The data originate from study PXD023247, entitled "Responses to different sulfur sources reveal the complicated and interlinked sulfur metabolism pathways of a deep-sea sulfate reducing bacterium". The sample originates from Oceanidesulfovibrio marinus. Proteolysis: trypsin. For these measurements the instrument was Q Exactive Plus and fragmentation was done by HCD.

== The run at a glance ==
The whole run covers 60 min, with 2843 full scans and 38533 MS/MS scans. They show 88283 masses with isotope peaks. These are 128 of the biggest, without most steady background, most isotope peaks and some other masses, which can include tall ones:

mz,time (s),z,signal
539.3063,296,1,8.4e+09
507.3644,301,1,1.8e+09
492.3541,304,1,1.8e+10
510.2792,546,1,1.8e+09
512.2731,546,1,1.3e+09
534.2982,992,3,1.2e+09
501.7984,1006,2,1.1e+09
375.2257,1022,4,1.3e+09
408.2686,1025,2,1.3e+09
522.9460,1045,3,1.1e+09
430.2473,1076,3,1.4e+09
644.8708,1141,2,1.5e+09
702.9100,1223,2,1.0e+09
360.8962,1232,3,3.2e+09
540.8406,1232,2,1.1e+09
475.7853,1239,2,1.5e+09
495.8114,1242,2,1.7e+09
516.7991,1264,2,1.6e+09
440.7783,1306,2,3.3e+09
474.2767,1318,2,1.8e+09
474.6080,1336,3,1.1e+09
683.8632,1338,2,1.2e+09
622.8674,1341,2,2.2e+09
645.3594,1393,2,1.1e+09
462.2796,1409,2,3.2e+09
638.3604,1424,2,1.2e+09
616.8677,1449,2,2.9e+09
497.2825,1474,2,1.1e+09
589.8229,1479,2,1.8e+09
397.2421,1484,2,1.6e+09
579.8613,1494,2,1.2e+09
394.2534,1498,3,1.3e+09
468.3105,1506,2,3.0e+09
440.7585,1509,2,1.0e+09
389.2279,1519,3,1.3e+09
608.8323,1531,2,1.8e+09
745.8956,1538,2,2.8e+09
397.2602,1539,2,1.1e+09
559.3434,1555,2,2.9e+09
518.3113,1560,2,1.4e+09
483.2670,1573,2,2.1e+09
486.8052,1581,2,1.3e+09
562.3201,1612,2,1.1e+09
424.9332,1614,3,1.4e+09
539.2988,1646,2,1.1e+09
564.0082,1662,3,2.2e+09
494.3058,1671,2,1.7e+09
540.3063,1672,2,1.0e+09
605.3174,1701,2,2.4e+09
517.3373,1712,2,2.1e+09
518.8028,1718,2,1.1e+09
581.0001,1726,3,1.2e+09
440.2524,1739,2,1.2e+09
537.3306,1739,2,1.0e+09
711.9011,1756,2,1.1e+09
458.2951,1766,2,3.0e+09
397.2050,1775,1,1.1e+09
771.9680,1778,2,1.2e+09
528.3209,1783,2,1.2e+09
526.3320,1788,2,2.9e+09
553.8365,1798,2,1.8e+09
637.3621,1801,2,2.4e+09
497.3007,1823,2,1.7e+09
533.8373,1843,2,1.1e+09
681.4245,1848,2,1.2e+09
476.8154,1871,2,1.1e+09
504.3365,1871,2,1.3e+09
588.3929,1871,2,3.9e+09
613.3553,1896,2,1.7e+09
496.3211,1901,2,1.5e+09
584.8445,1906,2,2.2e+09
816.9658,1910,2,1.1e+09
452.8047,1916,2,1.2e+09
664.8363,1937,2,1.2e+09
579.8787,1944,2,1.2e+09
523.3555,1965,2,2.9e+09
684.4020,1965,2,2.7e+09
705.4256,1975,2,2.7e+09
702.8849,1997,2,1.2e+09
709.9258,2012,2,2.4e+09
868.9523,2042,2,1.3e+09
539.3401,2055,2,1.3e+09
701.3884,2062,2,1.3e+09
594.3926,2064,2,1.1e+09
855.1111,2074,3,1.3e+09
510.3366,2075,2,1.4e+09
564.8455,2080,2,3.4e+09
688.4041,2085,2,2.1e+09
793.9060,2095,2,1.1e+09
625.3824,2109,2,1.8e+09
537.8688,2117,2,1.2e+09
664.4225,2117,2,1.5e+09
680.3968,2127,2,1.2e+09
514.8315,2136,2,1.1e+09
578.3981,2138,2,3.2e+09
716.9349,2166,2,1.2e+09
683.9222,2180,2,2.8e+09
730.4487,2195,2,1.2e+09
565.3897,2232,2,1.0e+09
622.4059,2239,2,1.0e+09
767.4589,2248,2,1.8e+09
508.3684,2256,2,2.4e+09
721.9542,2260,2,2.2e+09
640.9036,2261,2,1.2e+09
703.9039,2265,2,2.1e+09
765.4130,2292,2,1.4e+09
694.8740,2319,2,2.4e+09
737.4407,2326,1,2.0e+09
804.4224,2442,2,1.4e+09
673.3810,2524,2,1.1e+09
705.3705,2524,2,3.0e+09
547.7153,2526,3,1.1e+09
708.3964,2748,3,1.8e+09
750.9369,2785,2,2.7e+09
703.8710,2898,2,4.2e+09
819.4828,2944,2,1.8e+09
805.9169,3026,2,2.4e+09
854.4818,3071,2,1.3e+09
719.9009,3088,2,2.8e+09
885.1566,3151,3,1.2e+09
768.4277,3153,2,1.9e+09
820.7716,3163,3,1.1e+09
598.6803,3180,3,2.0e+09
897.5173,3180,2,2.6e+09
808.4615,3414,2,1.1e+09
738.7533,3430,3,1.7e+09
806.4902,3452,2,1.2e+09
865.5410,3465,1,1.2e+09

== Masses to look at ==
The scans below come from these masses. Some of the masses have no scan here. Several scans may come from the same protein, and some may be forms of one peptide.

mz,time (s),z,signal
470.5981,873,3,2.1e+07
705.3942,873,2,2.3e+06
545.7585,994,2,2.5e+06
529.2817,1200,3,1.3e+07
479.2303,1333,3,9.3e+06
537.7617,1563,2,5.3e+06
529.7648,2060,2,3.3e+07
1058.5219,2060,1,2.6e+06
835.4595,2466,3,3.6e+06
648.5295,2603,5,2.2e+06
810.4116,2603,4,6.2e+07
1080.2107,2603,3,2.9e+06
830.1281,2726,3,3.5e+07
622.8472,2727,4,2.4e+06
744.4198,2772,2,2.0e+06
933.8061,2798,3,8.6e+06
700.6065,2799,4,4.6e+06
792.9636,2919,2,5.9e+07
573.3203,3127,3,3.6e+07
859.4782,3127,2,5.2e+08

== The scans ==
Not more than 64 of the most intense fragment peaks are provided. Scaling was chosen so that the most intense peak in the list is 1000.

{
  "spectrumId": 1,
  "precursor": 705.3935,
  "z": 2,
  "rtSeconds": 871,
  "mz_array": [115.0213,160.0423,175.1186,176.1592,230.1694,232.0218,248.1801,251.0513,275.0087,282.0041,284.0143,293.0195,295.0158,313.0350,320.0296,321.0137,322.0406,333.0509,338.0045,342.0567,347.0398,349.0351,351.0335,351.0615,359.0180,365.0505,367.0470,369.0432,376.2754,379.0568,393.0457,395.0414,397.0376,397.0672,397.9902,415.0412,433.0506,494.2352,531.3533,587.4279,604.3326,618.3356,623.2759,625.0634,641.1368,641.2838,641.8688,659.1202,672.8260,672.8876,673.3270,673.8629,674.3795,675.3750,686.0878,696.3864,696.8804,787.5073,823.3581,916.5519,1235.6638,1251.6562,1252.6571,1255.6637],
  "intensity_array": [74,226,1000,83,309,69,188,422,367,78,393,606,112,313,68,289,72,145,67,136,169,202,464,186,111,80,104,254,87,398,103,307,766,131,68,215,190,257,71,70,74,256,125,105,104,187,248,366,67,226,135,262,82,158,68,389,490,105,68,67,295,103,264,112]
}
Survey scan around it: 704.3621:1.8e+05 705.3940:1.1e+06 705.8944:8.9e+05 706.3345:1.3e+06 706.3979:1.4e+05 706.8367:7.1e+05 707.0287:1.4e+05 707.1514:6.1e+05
Match: (tmt)-K(tmt)AEEFGDR
Match confidence: probable
Close rivals: none in contention
Fragment ions:
m/z 175.1186: y1
m/z 696.8804: parent-NH3++
m/z 696.3864: parent-H2O++
m/z 230.1694: intact tag
m/z 1235.6638: b7
m/z 494.2352: y4
m/z 618.3356: b7++
m/z 623.2759: y5
m/z 787.5073: b3
m/z 587.4279: b1
m/z 823.3581: y7
m/z 916.5519: b4

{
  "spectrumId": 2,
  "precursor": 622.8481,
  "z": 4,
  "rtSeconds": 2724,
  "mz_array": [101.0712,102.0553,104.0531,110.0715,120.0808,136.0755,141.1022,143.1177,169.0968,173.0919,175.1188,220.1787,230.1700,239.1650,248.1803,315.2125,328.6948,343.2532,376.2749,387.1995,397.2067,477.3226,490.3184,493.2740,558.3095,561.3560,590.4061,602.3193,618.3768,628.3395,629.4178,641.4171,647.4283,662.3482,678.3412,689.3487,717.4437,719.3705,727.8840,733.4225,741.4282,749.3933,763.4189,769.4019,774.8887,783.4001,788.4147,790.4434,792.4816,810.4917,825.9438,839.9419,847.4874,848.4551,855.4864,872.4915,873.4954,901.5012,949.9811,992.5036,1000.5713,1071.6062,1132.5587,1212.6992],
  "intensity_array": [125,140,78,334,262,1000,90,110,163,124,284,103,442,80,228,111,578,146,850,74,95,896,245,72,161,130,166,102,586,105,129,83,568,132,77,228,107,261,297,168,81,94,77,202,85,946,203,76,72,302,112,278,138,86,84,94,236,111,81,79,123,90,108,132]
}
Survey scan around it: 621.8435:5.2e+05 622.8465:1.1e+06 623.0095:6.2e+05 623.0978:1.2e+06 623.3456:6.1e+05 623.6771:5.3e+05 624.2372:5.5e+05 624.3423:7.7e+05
Match: (tmt)-NVDMVLVAHDNQIYGLTK(tmt)
Match confidence: confident
Close rivals: none in contention
Fragment ions:
m/z 136.0755: imm. Y
m/z 783.4001: b12++
m/z 477.3226: y2
m/z 376.2749: y1
m/z 647.4283: y4
m/z 230.1700: intact tag
m/z 110.0715: imm. H
m/z 810.4917: y5
m/z 839.9419: b13++
m/z 719.3705: b11++
m/z 689.3487: b4
m/z 788.4147: b5
m/z 590.4061: y3
m/z 558.3095: b3
m/z 662.3482: b10++
m/z 629.4178: y4-H2O
m/z 101.0712: imm. Q
m/z 1000.5713: b7
m/z 315.2125: y4-H2O++
m/z 901.5012: b6
m/z 1071.6062: b8
m/z 774.8887: b12-NH3++
m/z 949.9811: b15++
m/z 239.1650: y2++
m/z 104.0531: imm. M
m/z 792.4816: y5-H2O

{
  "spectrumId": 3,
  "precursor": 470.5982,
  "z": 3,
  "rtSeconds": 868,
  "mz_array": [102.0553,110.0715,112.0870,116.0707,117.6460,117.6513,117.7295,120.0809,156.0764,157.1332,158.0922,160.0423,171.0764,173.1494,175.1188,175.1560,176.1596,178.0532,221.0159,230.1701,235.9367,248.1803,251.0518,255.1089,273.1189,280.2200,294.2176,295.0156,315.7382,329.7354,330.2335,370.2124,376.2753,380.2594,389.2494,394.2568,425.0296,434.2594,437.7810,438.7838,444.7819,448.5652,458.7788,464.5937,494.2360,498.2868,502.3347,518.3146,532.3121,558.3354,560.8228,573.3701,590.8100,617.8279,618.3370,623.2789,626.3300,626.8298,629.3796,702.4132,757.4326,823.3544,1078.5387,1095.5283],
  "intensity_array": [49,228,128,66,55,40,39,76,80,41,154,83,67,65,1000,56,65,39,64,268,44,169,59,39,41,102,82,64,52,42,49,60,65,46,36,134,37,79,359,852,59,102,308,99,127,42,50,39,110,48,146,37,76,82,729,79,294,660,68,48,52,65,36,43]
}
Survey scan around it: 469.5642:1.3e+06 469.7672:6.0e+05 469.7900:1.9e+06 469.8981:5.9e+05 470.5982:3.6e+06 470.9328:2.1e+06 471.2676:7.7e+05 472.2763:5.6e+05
Same neutral mass as scan 1, at another charge and at about the same time. Recurring here: that scan's b7++, y1, y4, y5 and y7.
Match: (tmt)-K(tmt)AEEFGDR
Match confidence: confident
Close rivals: none in contention
Fragment ions:
m/z 175.1188: y1
m/z 618.3370: b7++
m/z 458.7788: b4++
m/z 230.1701: intact tag
m/z 158.0922: y1-NH3
m/z 560.8228: b6++
m/z 394.2568: b3++
m/z 112.0870: imm. R-NH3
m/z 494.2360: y4
m/z 532.3121: b5++
m/z 464.5937: parent-H2O+++
m/z 294.2176: b1++
m/z 623.2789: y5
m/z 120.0809: imm. F
m/z 823.3544: y7
m/z 102.0553: imm. E
m/z 329.7354: b2++
m/z 273.1189: y2-NH3

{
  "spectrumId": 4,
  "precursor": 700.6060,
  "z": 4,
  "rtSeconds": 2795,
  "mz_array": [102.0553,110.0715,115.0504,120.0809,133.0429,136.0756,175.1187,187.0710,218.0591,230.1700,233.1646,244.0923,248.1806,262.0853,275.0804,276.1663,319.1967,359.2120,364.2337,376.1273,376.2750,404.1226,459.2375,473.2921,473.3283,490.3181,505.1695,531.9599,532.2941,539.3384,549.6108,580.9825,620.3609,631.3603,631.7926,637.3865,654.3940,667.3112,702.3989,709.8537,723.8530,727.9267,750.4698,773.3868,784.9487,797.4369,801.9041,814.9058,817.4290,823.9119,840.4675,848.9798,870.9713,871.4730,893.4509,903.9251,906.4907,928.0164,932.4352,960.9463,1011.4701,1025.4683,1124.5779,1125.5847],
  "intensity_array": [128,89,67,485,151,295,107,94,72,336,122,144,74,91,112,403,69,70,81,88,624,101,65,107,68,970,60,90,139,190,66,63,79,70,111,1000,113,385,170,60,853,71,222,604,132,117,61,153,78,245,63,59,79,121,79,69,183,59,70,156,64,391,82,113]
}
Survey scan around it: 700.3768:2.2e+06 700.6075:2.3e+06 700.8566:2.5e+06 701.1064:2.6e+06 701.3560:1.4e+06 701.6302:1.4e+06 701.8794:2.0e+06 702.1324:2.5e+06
Match: (tmt)-NDRPNFC(cam)EALVTC(cam)GGELFNK(tmt)
Match confidence: confident
Close rivals: none in contention
Fragment ions:
m/z 637.3865: y3
m/z 490.3181: y2
m/z 723.8530: b10++
m/z 376.2750: y1
m/z 773.3868: b11++
m/z 120.0809: imm. F
m/z 1025.4683: b16++
m/z 667.3112: b9++
m/z 230.1700: intact tag
m/z 823.9119: b12++
m/z 750.4698: y4
m/z 960.9463: b15++
m/z 814.9058: b12-H2O++
m/z 133.0429: imm. C(cam)
m/z 244.0923: int. GGE
m/z 102.0553: imm. E
m/z 275.0804: int. C(cam)GG
m/z 631.7926: b8++
m/z 473.2921: y2-NH3
m/z 404.1226: int. C(cam)GGE
m/z 187.0710: int. GE
m/z 262.0853: int. TC(cam)
m/z 376.1273: int. TC(cam)GG
m/z 620.3609: y3-NH3
m/z 218.0591: int. C(cam)G
m/z 932.4352: b14++
m/z 903.9251: b13++
m/z 319.1967: y3++
m/z 115.0504: int. GG
m/z 459.2375: b2

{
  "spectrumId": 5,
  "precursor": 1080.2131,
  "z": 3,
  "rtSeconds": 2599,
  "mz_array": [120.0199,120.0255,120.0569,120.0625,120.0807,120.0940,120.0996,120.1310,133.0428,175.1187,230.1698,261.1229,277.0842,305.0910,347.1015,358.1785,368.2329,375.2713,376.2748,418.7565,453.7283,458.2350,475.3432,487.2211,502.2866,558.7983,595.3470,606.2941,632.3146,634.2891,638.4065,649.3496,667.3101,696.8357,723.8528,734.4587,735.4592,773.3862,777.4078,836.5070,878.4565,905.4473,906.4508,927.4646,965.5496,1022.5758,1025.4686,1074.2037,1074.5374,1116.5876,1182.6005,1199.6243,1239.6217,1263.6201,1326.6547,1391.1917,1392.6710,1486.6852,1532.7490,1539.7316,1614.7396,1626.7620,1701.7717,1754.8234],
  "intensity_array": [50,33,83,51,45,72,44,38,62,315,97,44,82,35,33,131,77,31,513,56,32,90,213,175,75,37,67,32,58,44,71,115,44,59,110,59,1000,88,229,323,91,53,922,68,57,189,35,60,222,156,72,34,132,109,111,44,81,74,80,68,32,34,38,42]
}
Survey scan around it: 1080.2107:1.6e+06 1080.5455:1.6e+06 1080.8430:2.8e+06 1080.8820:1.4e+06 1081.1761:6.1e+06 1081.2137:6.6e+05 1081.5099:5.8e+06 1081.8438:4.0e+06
Relative to scan 4, this peptide measures about 439.22 Da heavier. Shared peaks include that scan's b9++, b10++, b11++ and b16++.
Match: (tmt)-NDRPNFC(cam)EALVTC(cam)GGELFNK(tmt)PADR
Match confidence: probable
Close rivals: none in contention
Fragment ions:
m/z 175.1187: y1
m/z 1074.5374: parent-NH3+++
m/z 723.8528: b10++
m/z 230.1698: intact tag
m/z 458.2350: y4
m/z 773.3862: b11++
m/z 1532.7490: b23++
m/z 927.4646: y22+++
m/z 595.3470: y8++
m/z 133.0428: imm. C(cam)
m/z 1074.2037: parent-H2O+++
m/z 120.0807: imm. F
m/z 1391.1917: b20++
m/z 667.3101: b9++
m/z 1025.4686: b16++
Probably co-isolated: (tmt)-GSQFQEPLM(ox)EFSGAC(cam)SGC(cam)GETPYVK(tmt)/3 at m/z 1080.84, with y1 376.2748, y2 475.3432, y3 638.4065, b4 649.3496, y4 735.4592, b5 777.4078, y5 836.5070, b6 906.4508, y6 965.5496, y7 1022.5758, b8 1116.5876, y8 1182.6005, y9 1239.6217, b9 1263.6201, y10 1326.6547, b10 1392.6710, y11 1486.6852, b11 1539.7316, y13 1614.7396, b12 1626.7620, y14 1701.7717, b14 1754.8234

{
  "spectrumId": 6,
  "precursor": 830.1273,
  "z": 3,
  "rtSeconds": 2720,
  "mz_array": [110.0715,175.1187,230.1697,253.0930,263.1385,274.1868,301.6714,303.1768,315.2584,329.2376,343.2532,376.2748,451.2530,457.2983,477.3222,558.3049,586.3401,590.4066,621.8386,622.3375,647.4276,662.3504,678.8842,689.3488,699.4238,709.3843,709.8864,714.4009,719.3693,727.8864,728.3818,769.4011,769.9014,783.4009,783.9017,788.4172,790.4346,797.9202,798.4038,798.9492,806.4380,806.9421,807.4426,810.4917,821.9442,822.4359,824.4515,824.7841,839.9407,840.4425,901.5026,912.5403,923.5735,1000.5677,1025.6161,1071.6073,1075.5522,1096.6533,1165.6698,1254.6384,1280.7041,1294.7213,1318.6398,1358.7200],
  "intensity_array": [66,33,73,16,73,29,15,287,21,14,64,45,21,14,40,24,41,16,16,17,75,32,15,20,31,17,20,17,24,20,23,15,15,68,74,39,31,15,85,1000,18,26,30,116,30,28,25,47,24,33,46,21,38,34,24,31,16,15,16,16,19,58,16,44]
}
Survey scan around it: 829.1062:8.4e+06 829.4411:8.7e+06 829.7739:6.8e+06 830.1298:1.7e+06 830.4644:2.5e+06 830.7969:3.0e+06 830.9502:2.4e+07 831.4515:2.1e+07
Same neutral mass as scan 2, in a different charge state and at about the same time. Recurring here: that scan's b11++, b12++, b13++, y1, y2, y3, y4 and y5.
Match: (tmt)-NVDMVLVAHDNQIYGLTK(tmt)
Match confidence: confident
Close rivals: none in contention
Fragment ions:
m/z 810.4917: y5
m/z 647.4276: y4
m/z 783.9017: b12++ isotope
m/z 230.1697: intact tag
m/z 783.4009: b12++
m/z 110.0715: imm. H
m/z 824.7841: parent-NH3+++ isotope
m/z 901.5026: b6
m/z 376.2748: y1
m/z 477.3222: y2
m/z 788.4172: b5
m/z 923.5735: y6
m/z 1000.5677: b7
m/z 840.4425: b13++ isotope
m/z 662.3504: b10++
m/z 1071.6073: b8
m/z 824.4515: parent-NH3+++
m/z 839.9407: b13++
m/z 719.3693: b11++
m/z 558.3049: b3
m/z 689.3488: b4
m/z 709.8864: y10++ isotope
m/z 1280.7041: y9
m/z 709.3843: y10++
m/z 1165.6698: y8
m/z 590.4066: y3
Probably co-isolated: (tmt)-INELVNLAM(ox)DQR/2 at m/z 830.95, with y1 175.1187, y2 303.1768, b2 457.2983, b3 586.3401, b4 699.4238, b7 1025.6161, y9 1075.5522, b8 1096.6533, y11 1318.6398, b10 1358.7200

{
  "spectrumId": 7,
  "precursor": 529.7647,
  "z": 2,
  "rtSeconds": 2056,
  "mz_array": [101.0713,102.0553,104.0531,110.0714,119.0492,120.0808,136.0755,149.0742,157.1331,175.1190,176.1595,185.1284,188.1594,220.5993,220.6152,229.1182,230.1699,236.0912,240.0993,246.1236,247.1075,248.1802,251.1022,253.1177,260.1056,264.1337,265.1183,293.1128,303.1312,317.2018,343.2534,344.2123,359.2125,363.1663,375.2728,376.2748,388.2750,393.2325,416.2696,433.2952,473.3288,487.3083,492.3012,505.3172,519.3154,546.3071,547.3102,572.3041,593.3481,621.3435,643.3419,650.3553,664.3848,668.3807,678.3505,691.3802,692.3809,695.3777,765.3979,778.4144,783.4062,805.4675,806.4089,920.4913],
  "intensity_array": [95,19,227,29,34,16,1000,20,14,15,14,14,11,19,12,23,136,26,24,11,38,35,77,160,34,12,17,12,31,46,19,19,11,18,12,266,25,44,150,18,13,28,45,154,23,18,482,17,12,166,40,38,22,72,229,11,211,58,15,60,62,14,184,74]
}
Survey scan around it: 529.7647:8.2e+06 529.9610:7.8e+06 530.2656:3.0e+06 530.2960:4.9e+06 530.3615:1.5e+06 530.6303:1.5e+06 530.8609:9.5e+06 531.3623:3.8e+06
Match: (tmt)-SVMMQYA
Match confidence: probable
Close rivals: none in contention
Fragment ions:
m/z 136.0755: imm. Y
m/z 547.3102: b3
m/z 678.3505: b4
m/z 104.0531: imm. M
m/z 806.4089: b5
m/z 253.1177: y2
m/z 416.2696: b2
m/z 230.1699: intact tag
m/z 101.0713: imm. Q
m/z 778.4144: a5
m/z 317.2018: b1
m/z 650.3553: a4
m/z 260.1056: int. MQ
m/z 388.2750: a2
m/z 519.3154: a3
m/z 363.1663: y3-H2O
Probably co-isolated: (tmt)-YVEAIDYEK(tmt)/3 at m/z 529.96, with y1 376.2748, b2 492.3012, y2 505.3172, b3 621.3435, y3 668.3807, b4 692.3809, y4 783.4062, b5 805.4675, b6 920.4913

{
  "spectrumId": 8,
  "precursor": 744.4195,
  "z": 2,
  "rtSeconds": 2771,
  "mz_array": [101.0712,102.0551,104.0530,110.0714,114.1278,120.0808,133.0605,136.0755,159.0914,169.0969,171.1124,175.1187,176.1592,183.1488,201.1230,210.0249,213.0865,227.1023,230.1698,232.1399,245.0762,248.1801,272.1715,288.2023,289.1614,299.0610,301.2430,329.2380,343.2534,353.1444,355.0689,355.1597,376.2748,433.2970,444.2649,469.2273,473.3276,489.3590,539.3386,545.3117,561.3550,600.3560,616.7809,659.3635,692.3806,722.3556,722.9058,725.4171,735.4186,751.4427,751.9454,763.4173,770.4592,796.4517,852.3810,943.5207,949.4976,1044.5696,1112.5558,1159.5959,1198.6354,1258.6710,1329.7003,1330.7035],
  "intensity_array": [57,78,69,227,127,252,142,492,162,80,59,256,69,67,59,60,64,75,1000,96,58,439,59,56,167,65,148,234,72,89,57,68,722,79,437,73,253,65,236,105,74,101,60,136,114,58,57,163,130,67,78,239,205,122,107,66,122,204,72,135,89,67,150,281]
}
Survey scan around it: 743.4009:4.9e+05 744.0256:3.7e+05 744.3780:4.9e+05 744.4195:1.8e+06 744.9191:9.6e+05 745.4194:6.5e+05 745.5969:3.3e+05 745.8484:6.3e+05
Match: (tmt)-VN(deam)TFAWYK(tmt)
Match confidence: confident
Close rivals: none in contention
Fragment ions:
m/z 230.1698: intact tag
m/z 376.2748: y1
m/z 136.0755: imm. Y
m/z 444.2649: b2
m/z 120.0808: imm. F
m/z 763.4173: b5
m/z 539.3386: y2
m/z 329.2380: b1
m/z 1044.5696: y6
m/z 725.4171: y3
m/z 159.0914: imm. W
m/z 301.2430: a1
m/z 1159.5959: y7
m/z 735.4186: parent-H2O++
m/z 949.4976: b6
m/z 796.4517: y4
m/z 692.3806: b4
m/z 545.3117: b3
m/z 1112.5558: b7
m/z 943.5207: y5

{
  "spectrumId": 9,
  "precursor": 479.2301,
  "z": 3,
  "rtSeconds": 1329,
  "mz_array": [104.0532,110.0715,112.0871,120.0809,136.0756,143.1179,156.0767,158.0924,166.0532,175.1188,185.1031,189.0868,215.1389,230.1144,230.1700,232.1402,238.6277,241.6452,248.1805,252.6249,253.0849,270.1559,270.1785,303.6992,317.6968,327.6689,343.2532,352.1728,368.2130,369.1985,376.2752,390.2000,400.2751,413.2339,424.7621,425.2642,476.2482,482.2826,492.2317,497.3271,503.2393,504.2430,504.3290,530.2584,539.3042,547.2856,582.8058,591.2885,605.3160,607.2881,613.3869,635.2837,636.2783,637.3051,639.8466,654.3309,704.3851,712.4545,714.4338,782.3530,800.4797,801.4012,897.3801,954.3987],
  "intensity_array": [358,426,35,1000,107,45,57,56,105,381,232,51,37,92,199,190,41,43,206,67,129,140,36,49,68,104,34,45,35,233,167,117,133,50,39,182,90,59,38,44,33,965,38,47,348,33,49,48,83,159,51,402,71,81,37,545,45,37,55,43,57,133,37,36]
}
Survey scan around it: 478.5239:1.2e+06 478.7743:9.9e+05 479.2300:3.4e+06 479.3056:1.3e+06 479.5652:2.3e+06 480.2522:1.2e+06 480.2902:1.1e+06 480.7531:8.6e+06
Match: (tmt)-C(cam)NMFN(deam)GLHGR
Match confidence: confident
Close rivals: none in contention
Fragment ions:
m/z 120.0809: imm. F
m/z 504.2430: b2
m/z 654.3309: y6
m/z 110.0715: imm. H
m/z 635.2837: b3
m/z 175.1188: y1
m/z 104.0532: imm. M
m/z 539.3042: y5
m/z 369.1985: y3
m/z 185.1031: y3++
m/z 230.1700: intact tag
m/z 232.1402: y2
m/z 607.2881: a3
m/z 270.1559: y5++
m/z 801.4012: y7
m/z 390.2000: b1
m/z 327.6689: y6++
m/z 476.2482: a2
m/z 637.3051: y6-NH3
m/z 482.2826: y4
m/z 158.0924: y1-NH3
m/z 352.1728: y3-NH3
m/z 782.3530: b4
m/z 241.6452: y4++
m/z 897.3801: b5
m/z 954.3987: b6
m/z 112.0871: imm. R-NH3

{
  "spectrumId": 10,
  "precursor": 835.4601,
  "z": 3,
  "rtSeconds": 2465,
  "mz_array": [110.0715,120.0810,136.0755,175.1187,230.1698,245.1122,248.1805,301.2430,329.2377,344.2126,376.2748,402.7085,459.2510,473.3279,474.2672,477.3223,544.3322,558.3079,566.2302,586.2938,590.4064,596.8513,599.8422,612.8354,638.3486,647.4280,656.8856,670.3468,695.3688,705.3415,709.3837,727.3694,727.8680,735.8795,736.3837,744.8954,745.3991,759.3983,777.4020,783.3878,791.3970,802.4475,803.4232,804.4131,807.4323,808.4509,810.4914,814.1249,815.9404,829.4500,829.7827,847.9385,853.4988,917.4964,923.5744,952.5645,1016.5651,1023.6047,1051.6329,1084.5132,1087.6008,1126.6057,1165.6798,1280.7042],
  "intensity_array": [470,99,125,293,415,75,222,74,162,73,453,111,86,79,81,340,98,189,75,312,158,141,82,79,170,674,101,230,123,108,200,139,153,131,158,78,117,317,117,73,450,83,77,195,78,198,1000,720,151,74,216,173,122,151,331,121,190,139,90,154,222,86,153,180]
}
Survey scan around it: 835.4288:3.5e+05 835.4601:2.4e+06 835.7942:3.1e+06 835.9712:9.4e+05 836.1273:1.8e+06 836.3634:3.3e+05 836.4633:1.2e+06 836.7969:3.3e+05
Relative to scan 2, this peptide measures about 16.00 Da heavier. Shared peaks include scan 2's b3, y1, y2, y3, y4 and y5. Shifted by that mass: scan 2's b4 to 705.3415, b5 to 804.4131, b6 to 917.4964, b7 to 1016.5651, b8 to 1087.6008.
Match: (tmt)-NVDM(ox)VLVAHDNQIYGLTK(tmt)
Match confidence: confident
Close rivals: none in contention
Fragment ions:
m/z 810.4914: y5
m/z 814.1249: parent-CH4SO+++
m/z 647.4280: y4
m/z 110.0715: imm. H
m/z 376.2748: y1
m/z 791.3970: b12++
m/z 230.1698: intact tag
m/z 477.3223: y2
m/z 923.5744: y6
m/z 670.3468: b10++
m/z 1087.6008: b8
m/z 829.7827: parent-NH3+++
m/z 709.3837: y10++
m/z 804.4131: b5
m/z 1016.5651: b7
m/z 558.3079: b3
m/z 1280.7042: y9
m/z 847.9385: b13++
m/z 736.3837: y11-NH3++
m/z 590.4064: y3
m/z 1165.6798: y8
m/z 727.8680: b11++ isotope
m/z 917.4964: b6
m/z 727.3694: b11++
m/z 1023.6047: b8-CH4SO
m/z 136.0755: imm. Y
m/z 853.4988: b6-CH4SO
m/z 952.5645: b7-CH4SO
m/z 705.3415: b4
m/z 1051.6329: y7
m/z 612.8354: b9++
m/z 829.4500: parent-H2O+++
m/z 344.2126: b1

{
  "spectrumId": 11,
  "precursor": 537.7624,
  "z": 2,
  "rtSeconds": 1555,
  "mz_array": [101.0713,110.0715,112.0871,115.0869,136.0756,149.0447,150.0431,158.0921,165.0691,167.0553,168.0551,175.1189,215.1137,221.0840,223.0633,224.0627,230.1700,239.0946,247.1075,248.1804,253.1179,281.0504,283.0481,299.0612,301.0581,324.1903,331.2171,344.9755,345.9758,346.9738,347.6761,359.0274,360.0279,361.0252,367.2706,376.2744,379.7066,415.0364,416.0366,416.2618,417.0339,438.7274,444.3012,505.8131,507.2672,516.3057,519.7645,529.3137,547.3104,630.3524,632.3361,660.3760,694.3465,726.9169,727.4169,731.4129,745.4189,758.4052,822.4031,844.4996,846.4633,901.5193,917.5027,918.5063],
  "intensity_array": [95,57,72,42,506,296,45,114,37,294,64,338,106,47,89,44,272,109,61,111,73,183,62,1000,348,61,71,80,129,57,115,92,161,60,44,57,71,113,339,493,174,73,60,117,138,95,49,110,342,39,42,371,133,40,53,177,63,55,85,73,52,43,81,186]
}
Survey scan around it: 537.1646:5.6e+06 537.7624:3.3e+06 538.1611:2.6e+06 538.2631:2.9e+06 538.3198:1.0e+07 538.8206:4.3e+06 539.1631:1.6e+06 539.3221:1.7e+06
Relative to scan 7, this peptide measures about 16.00 Da heavier. Shared peaks include scan 7's b3 and y2. Moved by the same mass: that scan's b4 to 694.3465, b5 to 822.4031.
Match: (tmt)-SVMM(ox)QYA
Match confidence: probable
Close rivals: none in contention
Fragment ions:
m/z 136.0756: imm. Y
m/z 547.3104: b3
m/z 230.1700: intact tag
m/z 694.3465: b4
m/z 101.0713: imm. Q
m/z 822.4031: b5
m/z 253.1179: y2
m/z 758.4052: b5-CH4SO
m/z 630.3524: b4-CH4SO
Probably co-isolated: (tmt)-TITDALGR/2 at m/z 538.32, with y1 175.1189, y4 416.2618, b2 444.3012, y6 632.3361, b4 660.3760, b5 731.4129, y7 745.4189, b6 844.4996, b7 901.5193

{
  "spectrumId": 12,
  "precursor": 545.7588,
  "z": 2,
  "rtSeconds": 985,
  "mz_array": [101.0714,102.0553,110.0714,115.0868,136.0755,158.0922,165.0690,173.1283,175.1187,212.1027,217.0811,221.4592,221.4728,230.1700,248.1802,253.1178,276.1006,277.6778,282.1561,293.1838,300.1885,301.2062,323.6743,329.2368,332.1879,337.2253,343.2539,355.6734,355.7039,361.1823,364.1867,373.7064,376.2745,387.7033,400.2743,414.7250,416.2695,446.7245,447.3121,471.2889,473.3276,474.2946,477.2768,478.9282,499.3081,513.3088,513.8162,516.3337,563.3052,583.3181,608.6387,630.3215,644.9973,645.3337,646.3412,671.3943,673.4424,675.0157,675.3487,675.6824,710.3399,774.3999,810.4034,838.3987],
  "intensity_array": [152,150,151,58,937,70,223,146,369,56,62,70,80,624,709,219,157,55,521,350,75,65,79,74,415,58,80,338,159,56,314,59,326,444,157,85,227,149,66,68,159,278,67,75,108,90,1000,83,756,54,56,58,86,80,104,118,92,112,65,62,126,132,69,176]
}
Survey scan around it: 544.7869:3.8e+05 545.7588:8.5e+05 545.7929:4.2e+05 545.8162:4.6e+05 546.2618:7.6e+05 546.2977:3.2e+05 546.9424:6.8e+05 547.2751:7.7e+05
Compared with scan 11, this peptide measures about 15.99 Da heavier. The peaks in common include scan 11's y2. Moved by the same mass: scan 11's b3 to 563.3052, b4 to 710.3399, b5 to 838.3987.
Match: (tmt)-SVM(ox)M(ox)QYA
Match confidence: confident
Close rivals: none in contention
Fragment ions:
m/z 136.0755: imm. Y
m/z 563.3052: b3
m/z 230.1700: intact tag
m/z 416.2695: b2
m/z 253.1178: y2
m/z 838.3987: b5
m/z 101.0714: imm. Q
m/z 774.3999: b5-CH4SO
m/z 710.3399: b4
m/z 499.3081: b3-CH4SO
m/z 646.3412: b4-CH4SO
m/z 810.4034: a5

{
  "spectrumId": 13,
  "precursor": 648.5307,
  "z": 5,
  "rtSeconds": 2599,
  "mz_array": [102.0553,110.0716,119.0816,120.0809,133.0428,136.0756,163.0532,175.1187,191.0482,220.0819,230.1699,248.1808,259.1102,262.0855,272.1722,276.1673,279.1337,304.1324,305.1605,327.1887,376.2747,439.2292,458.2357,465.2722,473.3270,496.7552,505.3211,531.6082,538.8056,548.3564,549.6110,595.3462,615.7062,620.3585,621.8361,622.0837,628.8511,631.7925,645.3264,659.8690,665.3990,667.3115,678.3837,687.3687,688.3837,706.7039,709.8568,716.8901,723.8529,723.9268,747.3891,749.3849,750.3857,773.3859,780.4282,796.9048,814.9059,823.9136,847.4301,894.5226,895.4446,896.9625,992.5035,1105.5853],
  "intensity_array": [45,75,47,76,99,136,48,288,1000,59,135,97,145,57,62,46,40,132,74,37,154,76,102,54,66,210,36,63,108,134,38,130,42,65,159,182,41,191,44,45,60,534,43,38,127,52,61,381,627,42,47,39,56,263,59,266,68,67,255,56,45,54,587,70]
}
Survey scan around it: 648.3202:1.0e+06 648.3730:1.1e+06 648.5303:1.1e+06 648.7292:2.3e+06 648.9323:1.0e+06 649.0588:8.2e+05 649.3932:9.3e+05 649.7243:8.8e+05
The same neutral mass as scan 5, at another charge and at about the same time. Shared peaks include that scan's b9++, b10++, b11++, y1, y4 and y8++.
Match: (tmt)-NDRPNFC(cam)EALVTC(cam)GGELFNK(tmt)PADR
Match confidence: confident
Close rivals: none in contention
Fragment ions:
m/z 723.8529: b10++
m/z 667.3115: b9++
m/z 716.8901: y11++
m/z 175.1187: y1
m/z 796.9048: y12++
m/z 773.3859: b11++
m/z 847.4301: y13++
m/z 631.7925: b8++
m/z 230.1699: intact tag
m/z 595.3462: y8++
m/z 688.3837: y10++
m/z 538.8056: y7++
m/z 458.2357: y4
m/z 133.0428: imm. C(cam)
m/z 120.0809: imm. F
m/z 814.9059: b12-H2O++
m/z 823.9136: b12++
m/z 531.6082: y12+++
m/z 262.0855: int. TC(cam)
m/z 896.9625: y14++
m/z 465.2722: y6++
m/z 102.0553: imm. E
m/z 659.8690: y9++

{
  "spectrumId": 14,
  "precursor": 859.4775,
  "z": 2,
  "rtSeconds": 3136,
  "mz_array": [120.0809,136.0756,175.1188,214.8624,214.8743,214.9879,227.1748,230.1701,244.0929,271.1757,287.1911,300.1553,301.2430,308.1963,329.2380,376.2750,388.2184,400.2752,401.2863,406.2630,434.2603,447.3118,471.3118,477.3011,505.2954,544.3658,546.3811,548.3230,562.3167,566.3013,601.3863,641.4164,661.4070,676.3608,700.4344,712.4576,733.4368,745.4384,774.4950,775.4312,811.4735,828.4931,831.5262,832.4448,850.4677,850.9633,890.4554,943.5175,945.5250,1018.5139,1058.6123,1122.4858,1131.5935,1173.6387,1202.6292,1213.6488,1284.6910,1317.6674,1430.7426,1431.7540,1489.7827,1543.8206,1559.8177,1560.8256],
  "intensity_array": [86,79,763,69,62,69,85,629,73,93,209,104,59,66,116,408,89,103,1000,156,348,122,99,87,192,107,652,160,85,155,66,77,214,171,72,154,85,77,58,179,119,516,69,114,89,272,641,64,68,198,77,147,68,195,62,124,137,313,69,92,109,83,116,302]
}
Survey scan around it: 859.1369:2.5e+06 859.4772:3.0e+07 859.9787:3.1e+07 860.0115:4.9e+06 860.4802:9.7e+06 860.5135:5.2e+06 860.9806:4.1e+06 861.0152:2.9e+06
Match: (tmt)-GFAGNVDQLADLIR
Match confidence: confident
Close rivals: none in contention
Fragment ions:
m/z 401.2863: y3
m/z 175.1188: y1
m/z 890.4554: b7
m/z 230.1701: intact tag
m/z 828.4931: y7
m/z 434.2603: b2
m/z 1317.6674: b11
m/z 850.9633: parent-NH3++
m/z 287.1911: b1
m/z 1018.5139: b8
m/z 505.2954: b3
m/z 775.4312: b6
m/z 676.3608: b5
m/z 406.2630: a2
m/z 1284.6910: y12
m/z 1213.6488: y11
m/z 811.4735: y7-NH3
m/z 300.1553: int. LAD
m/z 271.1757: y2-NH3
m/z 1431.7540: y13
m/z 850.4677: parent-H2O++
m/z 477.3011: a3
m/z 120.0809: imm. F
m/z 562.3167: b4
m/z 227.1748: int. LI
m/z 1543.8206: b13
m/z 244.0929: int. DQ
m/z 700.4344: y6
m/z 1430.7426: b12
m/z 1131.5935: b9
m/z 943.5175: y8
m/z 1202.6292: b10

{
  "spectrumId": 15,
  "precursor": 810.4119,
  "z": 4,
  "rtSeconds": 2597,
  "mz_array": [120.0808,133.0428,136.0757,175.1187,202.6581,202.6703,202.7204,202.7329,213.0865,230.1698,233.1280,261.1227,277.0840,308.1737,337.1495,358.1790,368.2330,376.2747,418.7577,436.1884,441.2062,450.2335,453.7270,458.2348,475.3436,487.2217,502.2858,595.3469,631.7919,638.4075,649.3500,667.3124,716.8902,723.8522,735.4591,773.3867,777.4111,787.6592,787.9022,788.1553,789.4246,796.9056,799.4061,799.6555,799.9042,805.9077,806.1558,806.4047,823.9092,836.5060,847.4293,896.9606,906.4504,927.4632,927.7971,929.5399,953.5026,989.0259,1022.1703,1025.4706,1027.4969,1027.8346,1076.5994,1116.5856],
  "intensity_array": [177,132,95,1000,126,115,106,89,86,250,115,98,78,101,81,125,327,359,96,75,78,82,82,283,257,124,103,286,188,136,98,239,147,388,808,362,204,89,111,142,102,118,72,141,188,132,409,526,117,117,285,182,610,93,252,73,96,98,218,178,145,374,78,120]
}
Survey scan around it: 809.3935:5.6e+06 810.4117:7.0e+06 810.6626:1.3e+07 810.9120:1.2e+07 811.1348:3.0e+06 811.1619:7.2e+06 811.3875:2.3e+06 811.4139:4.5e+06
Same neutral mass as scan 5, in a different charge state and at about the same time. Recurring here: that scan's b9++, b10++, b11++, b16++, y1, y4, y8++ and y22+++.
Match: (tmt)-NDRPNFC(cam)EALVTC(cam)GGELFNK(tmt)PADR
Match confidence: confident
Close rivals: none in contention
Fragment ions:
m/z 175.1187: y1
m/z 806.4047: parent-NH3++++ isotope
m/z 806.1558: parent-NH3++++
m/z 723.8522: b10++
m/z 773.3867: b11++
m/z 595.3469: y8++
m/z 847.4293: y13++
m/z 458.2348: y4
m/z 927.7971: b20+++
m/z 230.1698: intact tag
m/z 667.3124: b9++
m/z 1022.1703: b23+++
m/z 631.7919: b8++
m/z 896.9606: y14++
m/z 1025.4706: b16++
m/z 120.0808: imm. F
m/z 716.8902: y11++
m/z 133.0428: imm. C(cam)
m/z 805.9077: parent-H2O++++
m/z 796.9056: y12++
m/z 823.9092: b12++
m/z 787.9022: y12-H2O++
m/z 308.1737: b3++
m/z 989.0259: y16++
m/z 953.5026: y15++
m/z 927.4632: y22+++
m/z 1076.5994: y7
m/z 441.2062: y4-NH3
m/z 929.5399: y6

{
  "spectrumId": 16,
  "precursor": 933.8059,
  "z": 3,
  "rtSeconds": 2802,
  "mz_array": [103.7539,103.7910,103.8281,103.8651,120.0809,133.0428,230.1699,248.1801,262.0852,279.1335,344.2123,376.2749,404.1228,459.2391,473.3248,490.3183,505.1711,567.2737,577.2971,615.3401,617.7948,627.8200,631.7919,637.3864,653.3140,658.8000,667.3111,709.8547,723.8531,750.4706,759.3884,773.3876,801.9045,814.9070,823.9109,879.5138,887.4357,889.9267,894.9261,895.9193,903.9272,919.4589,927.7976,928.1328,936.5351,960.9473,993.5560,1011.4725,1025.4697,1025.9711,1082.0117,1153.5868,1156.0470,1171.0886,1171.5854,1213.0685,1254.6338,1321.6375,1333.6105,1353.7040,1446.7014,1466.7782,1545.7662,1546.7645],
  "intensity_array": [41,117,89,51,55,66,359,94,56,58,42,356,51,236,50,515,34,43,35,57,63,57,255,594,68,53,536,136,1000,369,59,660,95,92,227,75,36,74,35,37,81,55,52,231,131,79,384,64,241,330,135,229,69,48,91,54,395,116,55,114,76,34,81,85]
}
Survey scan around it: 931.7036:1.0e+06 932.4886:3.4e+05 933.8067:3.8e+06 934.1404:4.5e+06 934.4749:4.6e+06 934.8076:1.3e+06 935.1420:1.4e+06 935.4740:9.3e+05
The same neutral mass as scan 4, at another charge and at about the same time. Recurring here: that scan's b12++, b13++, b15++, b16++, y1, y2, y3 and y4.
Match: (tmt)-NDRPNFC(cam)EALVTC(cam)GGELFNK(tmt)
Match confidence: confident
Close rivals: none in contention
Fragment ions:
m/z 723.8531: b10++
m/z 773.3876: b11++
m/z 637.3864: y3
m/z 667.3111: b9++
m/z 490.3183: y2
m/z 1254.6338: y9
m/z 993.5560: y7
m/z 750.4706: y4
m/z 230.1699: intact tag
m/z 376.2749: y1
m/z 1025.9711: b16++ isotope
m/z 631.7919: b8++
m/z 1025.4697: b16++
m/z 459.2391: b2
m/z 928.1328: parent-NH3+++
m/z 1153.5868: y8
m/z 823.9109: b12++
m/z 1082.0117: b17++
m/z 936.5351: y6
m/z 1353.7040: y10
m/z 814.9070: b12-H2O++
m/z 1171.5854: y18++ isotope
m/z 1546.7645: b11 isotope
m/z 903.9272: b13++
m/z 1545.7662: b11
m/z 960.9473: b15++
m/z 1446.7014: b10
m/z 879.5138: y5
m/z 133.0428: imm. C(cam)
m/z 627.8200: y9++
m/z 615.3401: b3
m/z 262.0852: int. TC(cam)
m/z 120.0809: imm. F
m/z 1333.6105: b9
m/z 658.8000: b9-NH3++
m/z 927.7976: parent-H2O+++
m/z 404.1228: int. C(cam)GGE
m/z 1171.0886: y18++
m/z 567.2737: b7++
m/z 344.2123: b1
m/z 894.9261: b13-H2O++
m/z 577.2971: y8++
m/z 1466.7782: y11

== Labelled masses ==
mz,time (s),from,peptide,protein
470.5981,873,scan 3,(tmt)-K(tmt)AEEFGDR,2-oxoacid ferredoxin oxidoreductase (A0A6P1ZBS4)
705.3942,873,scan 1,(tmt)-K(tmt)AEEFGDR,2-oxoacid ferredoxin oxidoreductase (A0A6P1ZBS4)
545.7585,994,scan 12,(tmt)-SVM(ox)M(ox)QYA,2-oxoacid ferredoxin oxidoreductase (A0A6P1ZBS4)
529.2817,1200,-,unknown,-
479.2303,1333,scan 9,(tmt)-C(cam)NMFN(deam)GLHGR,2-oxoacid ferredoxin oxidoreductase (A0A6P1ZBS4)
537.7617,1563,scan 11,(tmt)-SVMM(ox)QYA,2-oxoacid ferredoxin oxidoreductase (A0A6P1ZBS4)
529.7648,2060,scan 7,(tmt)-SVMMQYA,2-oxoacid ferredoxin oxidoreductase (A0A6P1ZBS4)
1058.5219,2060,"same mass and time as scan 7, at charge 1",(tmt)-SVMMQYA,2-oxoacid ferredoxin oxidoreductase (A0A6P1ZBS4)
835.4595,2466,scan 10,(tmt)-NVDM(ox)VLVAHDNQIYGLTK(tmt),2-oxoacid ferredoxin oxidoreductase (A0A6P1ZBS4)
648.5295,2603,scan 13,(tmt)-NDRPNFC(cam)EALVTC(cam)GGELFNK(tmt)PADR,2-oxoacid ferredoxin oxidoreductase (A0A6P1ZBS4)
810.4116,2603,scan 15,(tmt)-NDRPNFC(cam)EALVTC(cam)GGELFNK(tmt)PADR,2-oxoacid ferredoxin oxidoreductase (A0A6P1ZBS4)
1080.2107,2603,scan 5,(tmt)-NDRPNFC(cam)EALVTC(cam)GGELFNK(tmt)PADR,2-oxoacid ferredoxin oxidoreductase (A0A6P1ZBS4)
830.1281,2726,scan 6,(tmt)-NVDMVLVAHDNQIYGLTK(tmt),2-oxoacid ferredoxin oxidoreductase (A0A6P1ZBS4)
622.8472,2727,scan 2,(tmt)-NVDMVLVAHDNQIYGLTK(tmt),2-oxoacid ferredoxin oxidoreductase (A0A6P1ZBS4)
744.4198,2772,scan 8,(tmt)-VN(deam)TFAWYK(tmt),2-oxoacid ferredoxin oxidoreductase (A0A6P1ZBS4)
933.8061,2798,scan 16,(tmt)-NDRPNFC(cam)EALVTC(cam)GGELFNK(tmt),2-oxoacid ferredoxin oxidoreductase (A0A6P1ZBS4)
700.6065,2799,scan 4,(tmt)-NDRPNFC(cam)EALVTC(cam)GGELFNK(tmt),2-oxoacid ferredoxin oxidoreductase (A0A6P1ZBS4)
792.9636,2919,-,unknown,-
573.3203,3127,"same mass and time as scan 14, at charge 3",(tmt)-GFAGNVDQLADLIR,2-oxoacid ferredoxin oxidoreductase (A0A6P1ZBS4)
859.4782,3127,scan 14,(tmt)-GFAGNVDQLADLIR,2-oxoacid ferredoxin oxidoreductase (A0A6P1ZBS4)

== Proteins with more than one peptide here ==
- Scans 1, 2, 3, 4, 5, 6, 7, 8, 9, 10, 11, 12, 13, 14, 15 and 16: 8 peptides of 2-oxoacid ferredoxin oxidoreductase (DQK91_21480, A0A6P1ZBS4). These scans cover residues 59-68, 109-126, 168-181, 204-211, 232-239, 248-271 and 276-282 of its 282 residues.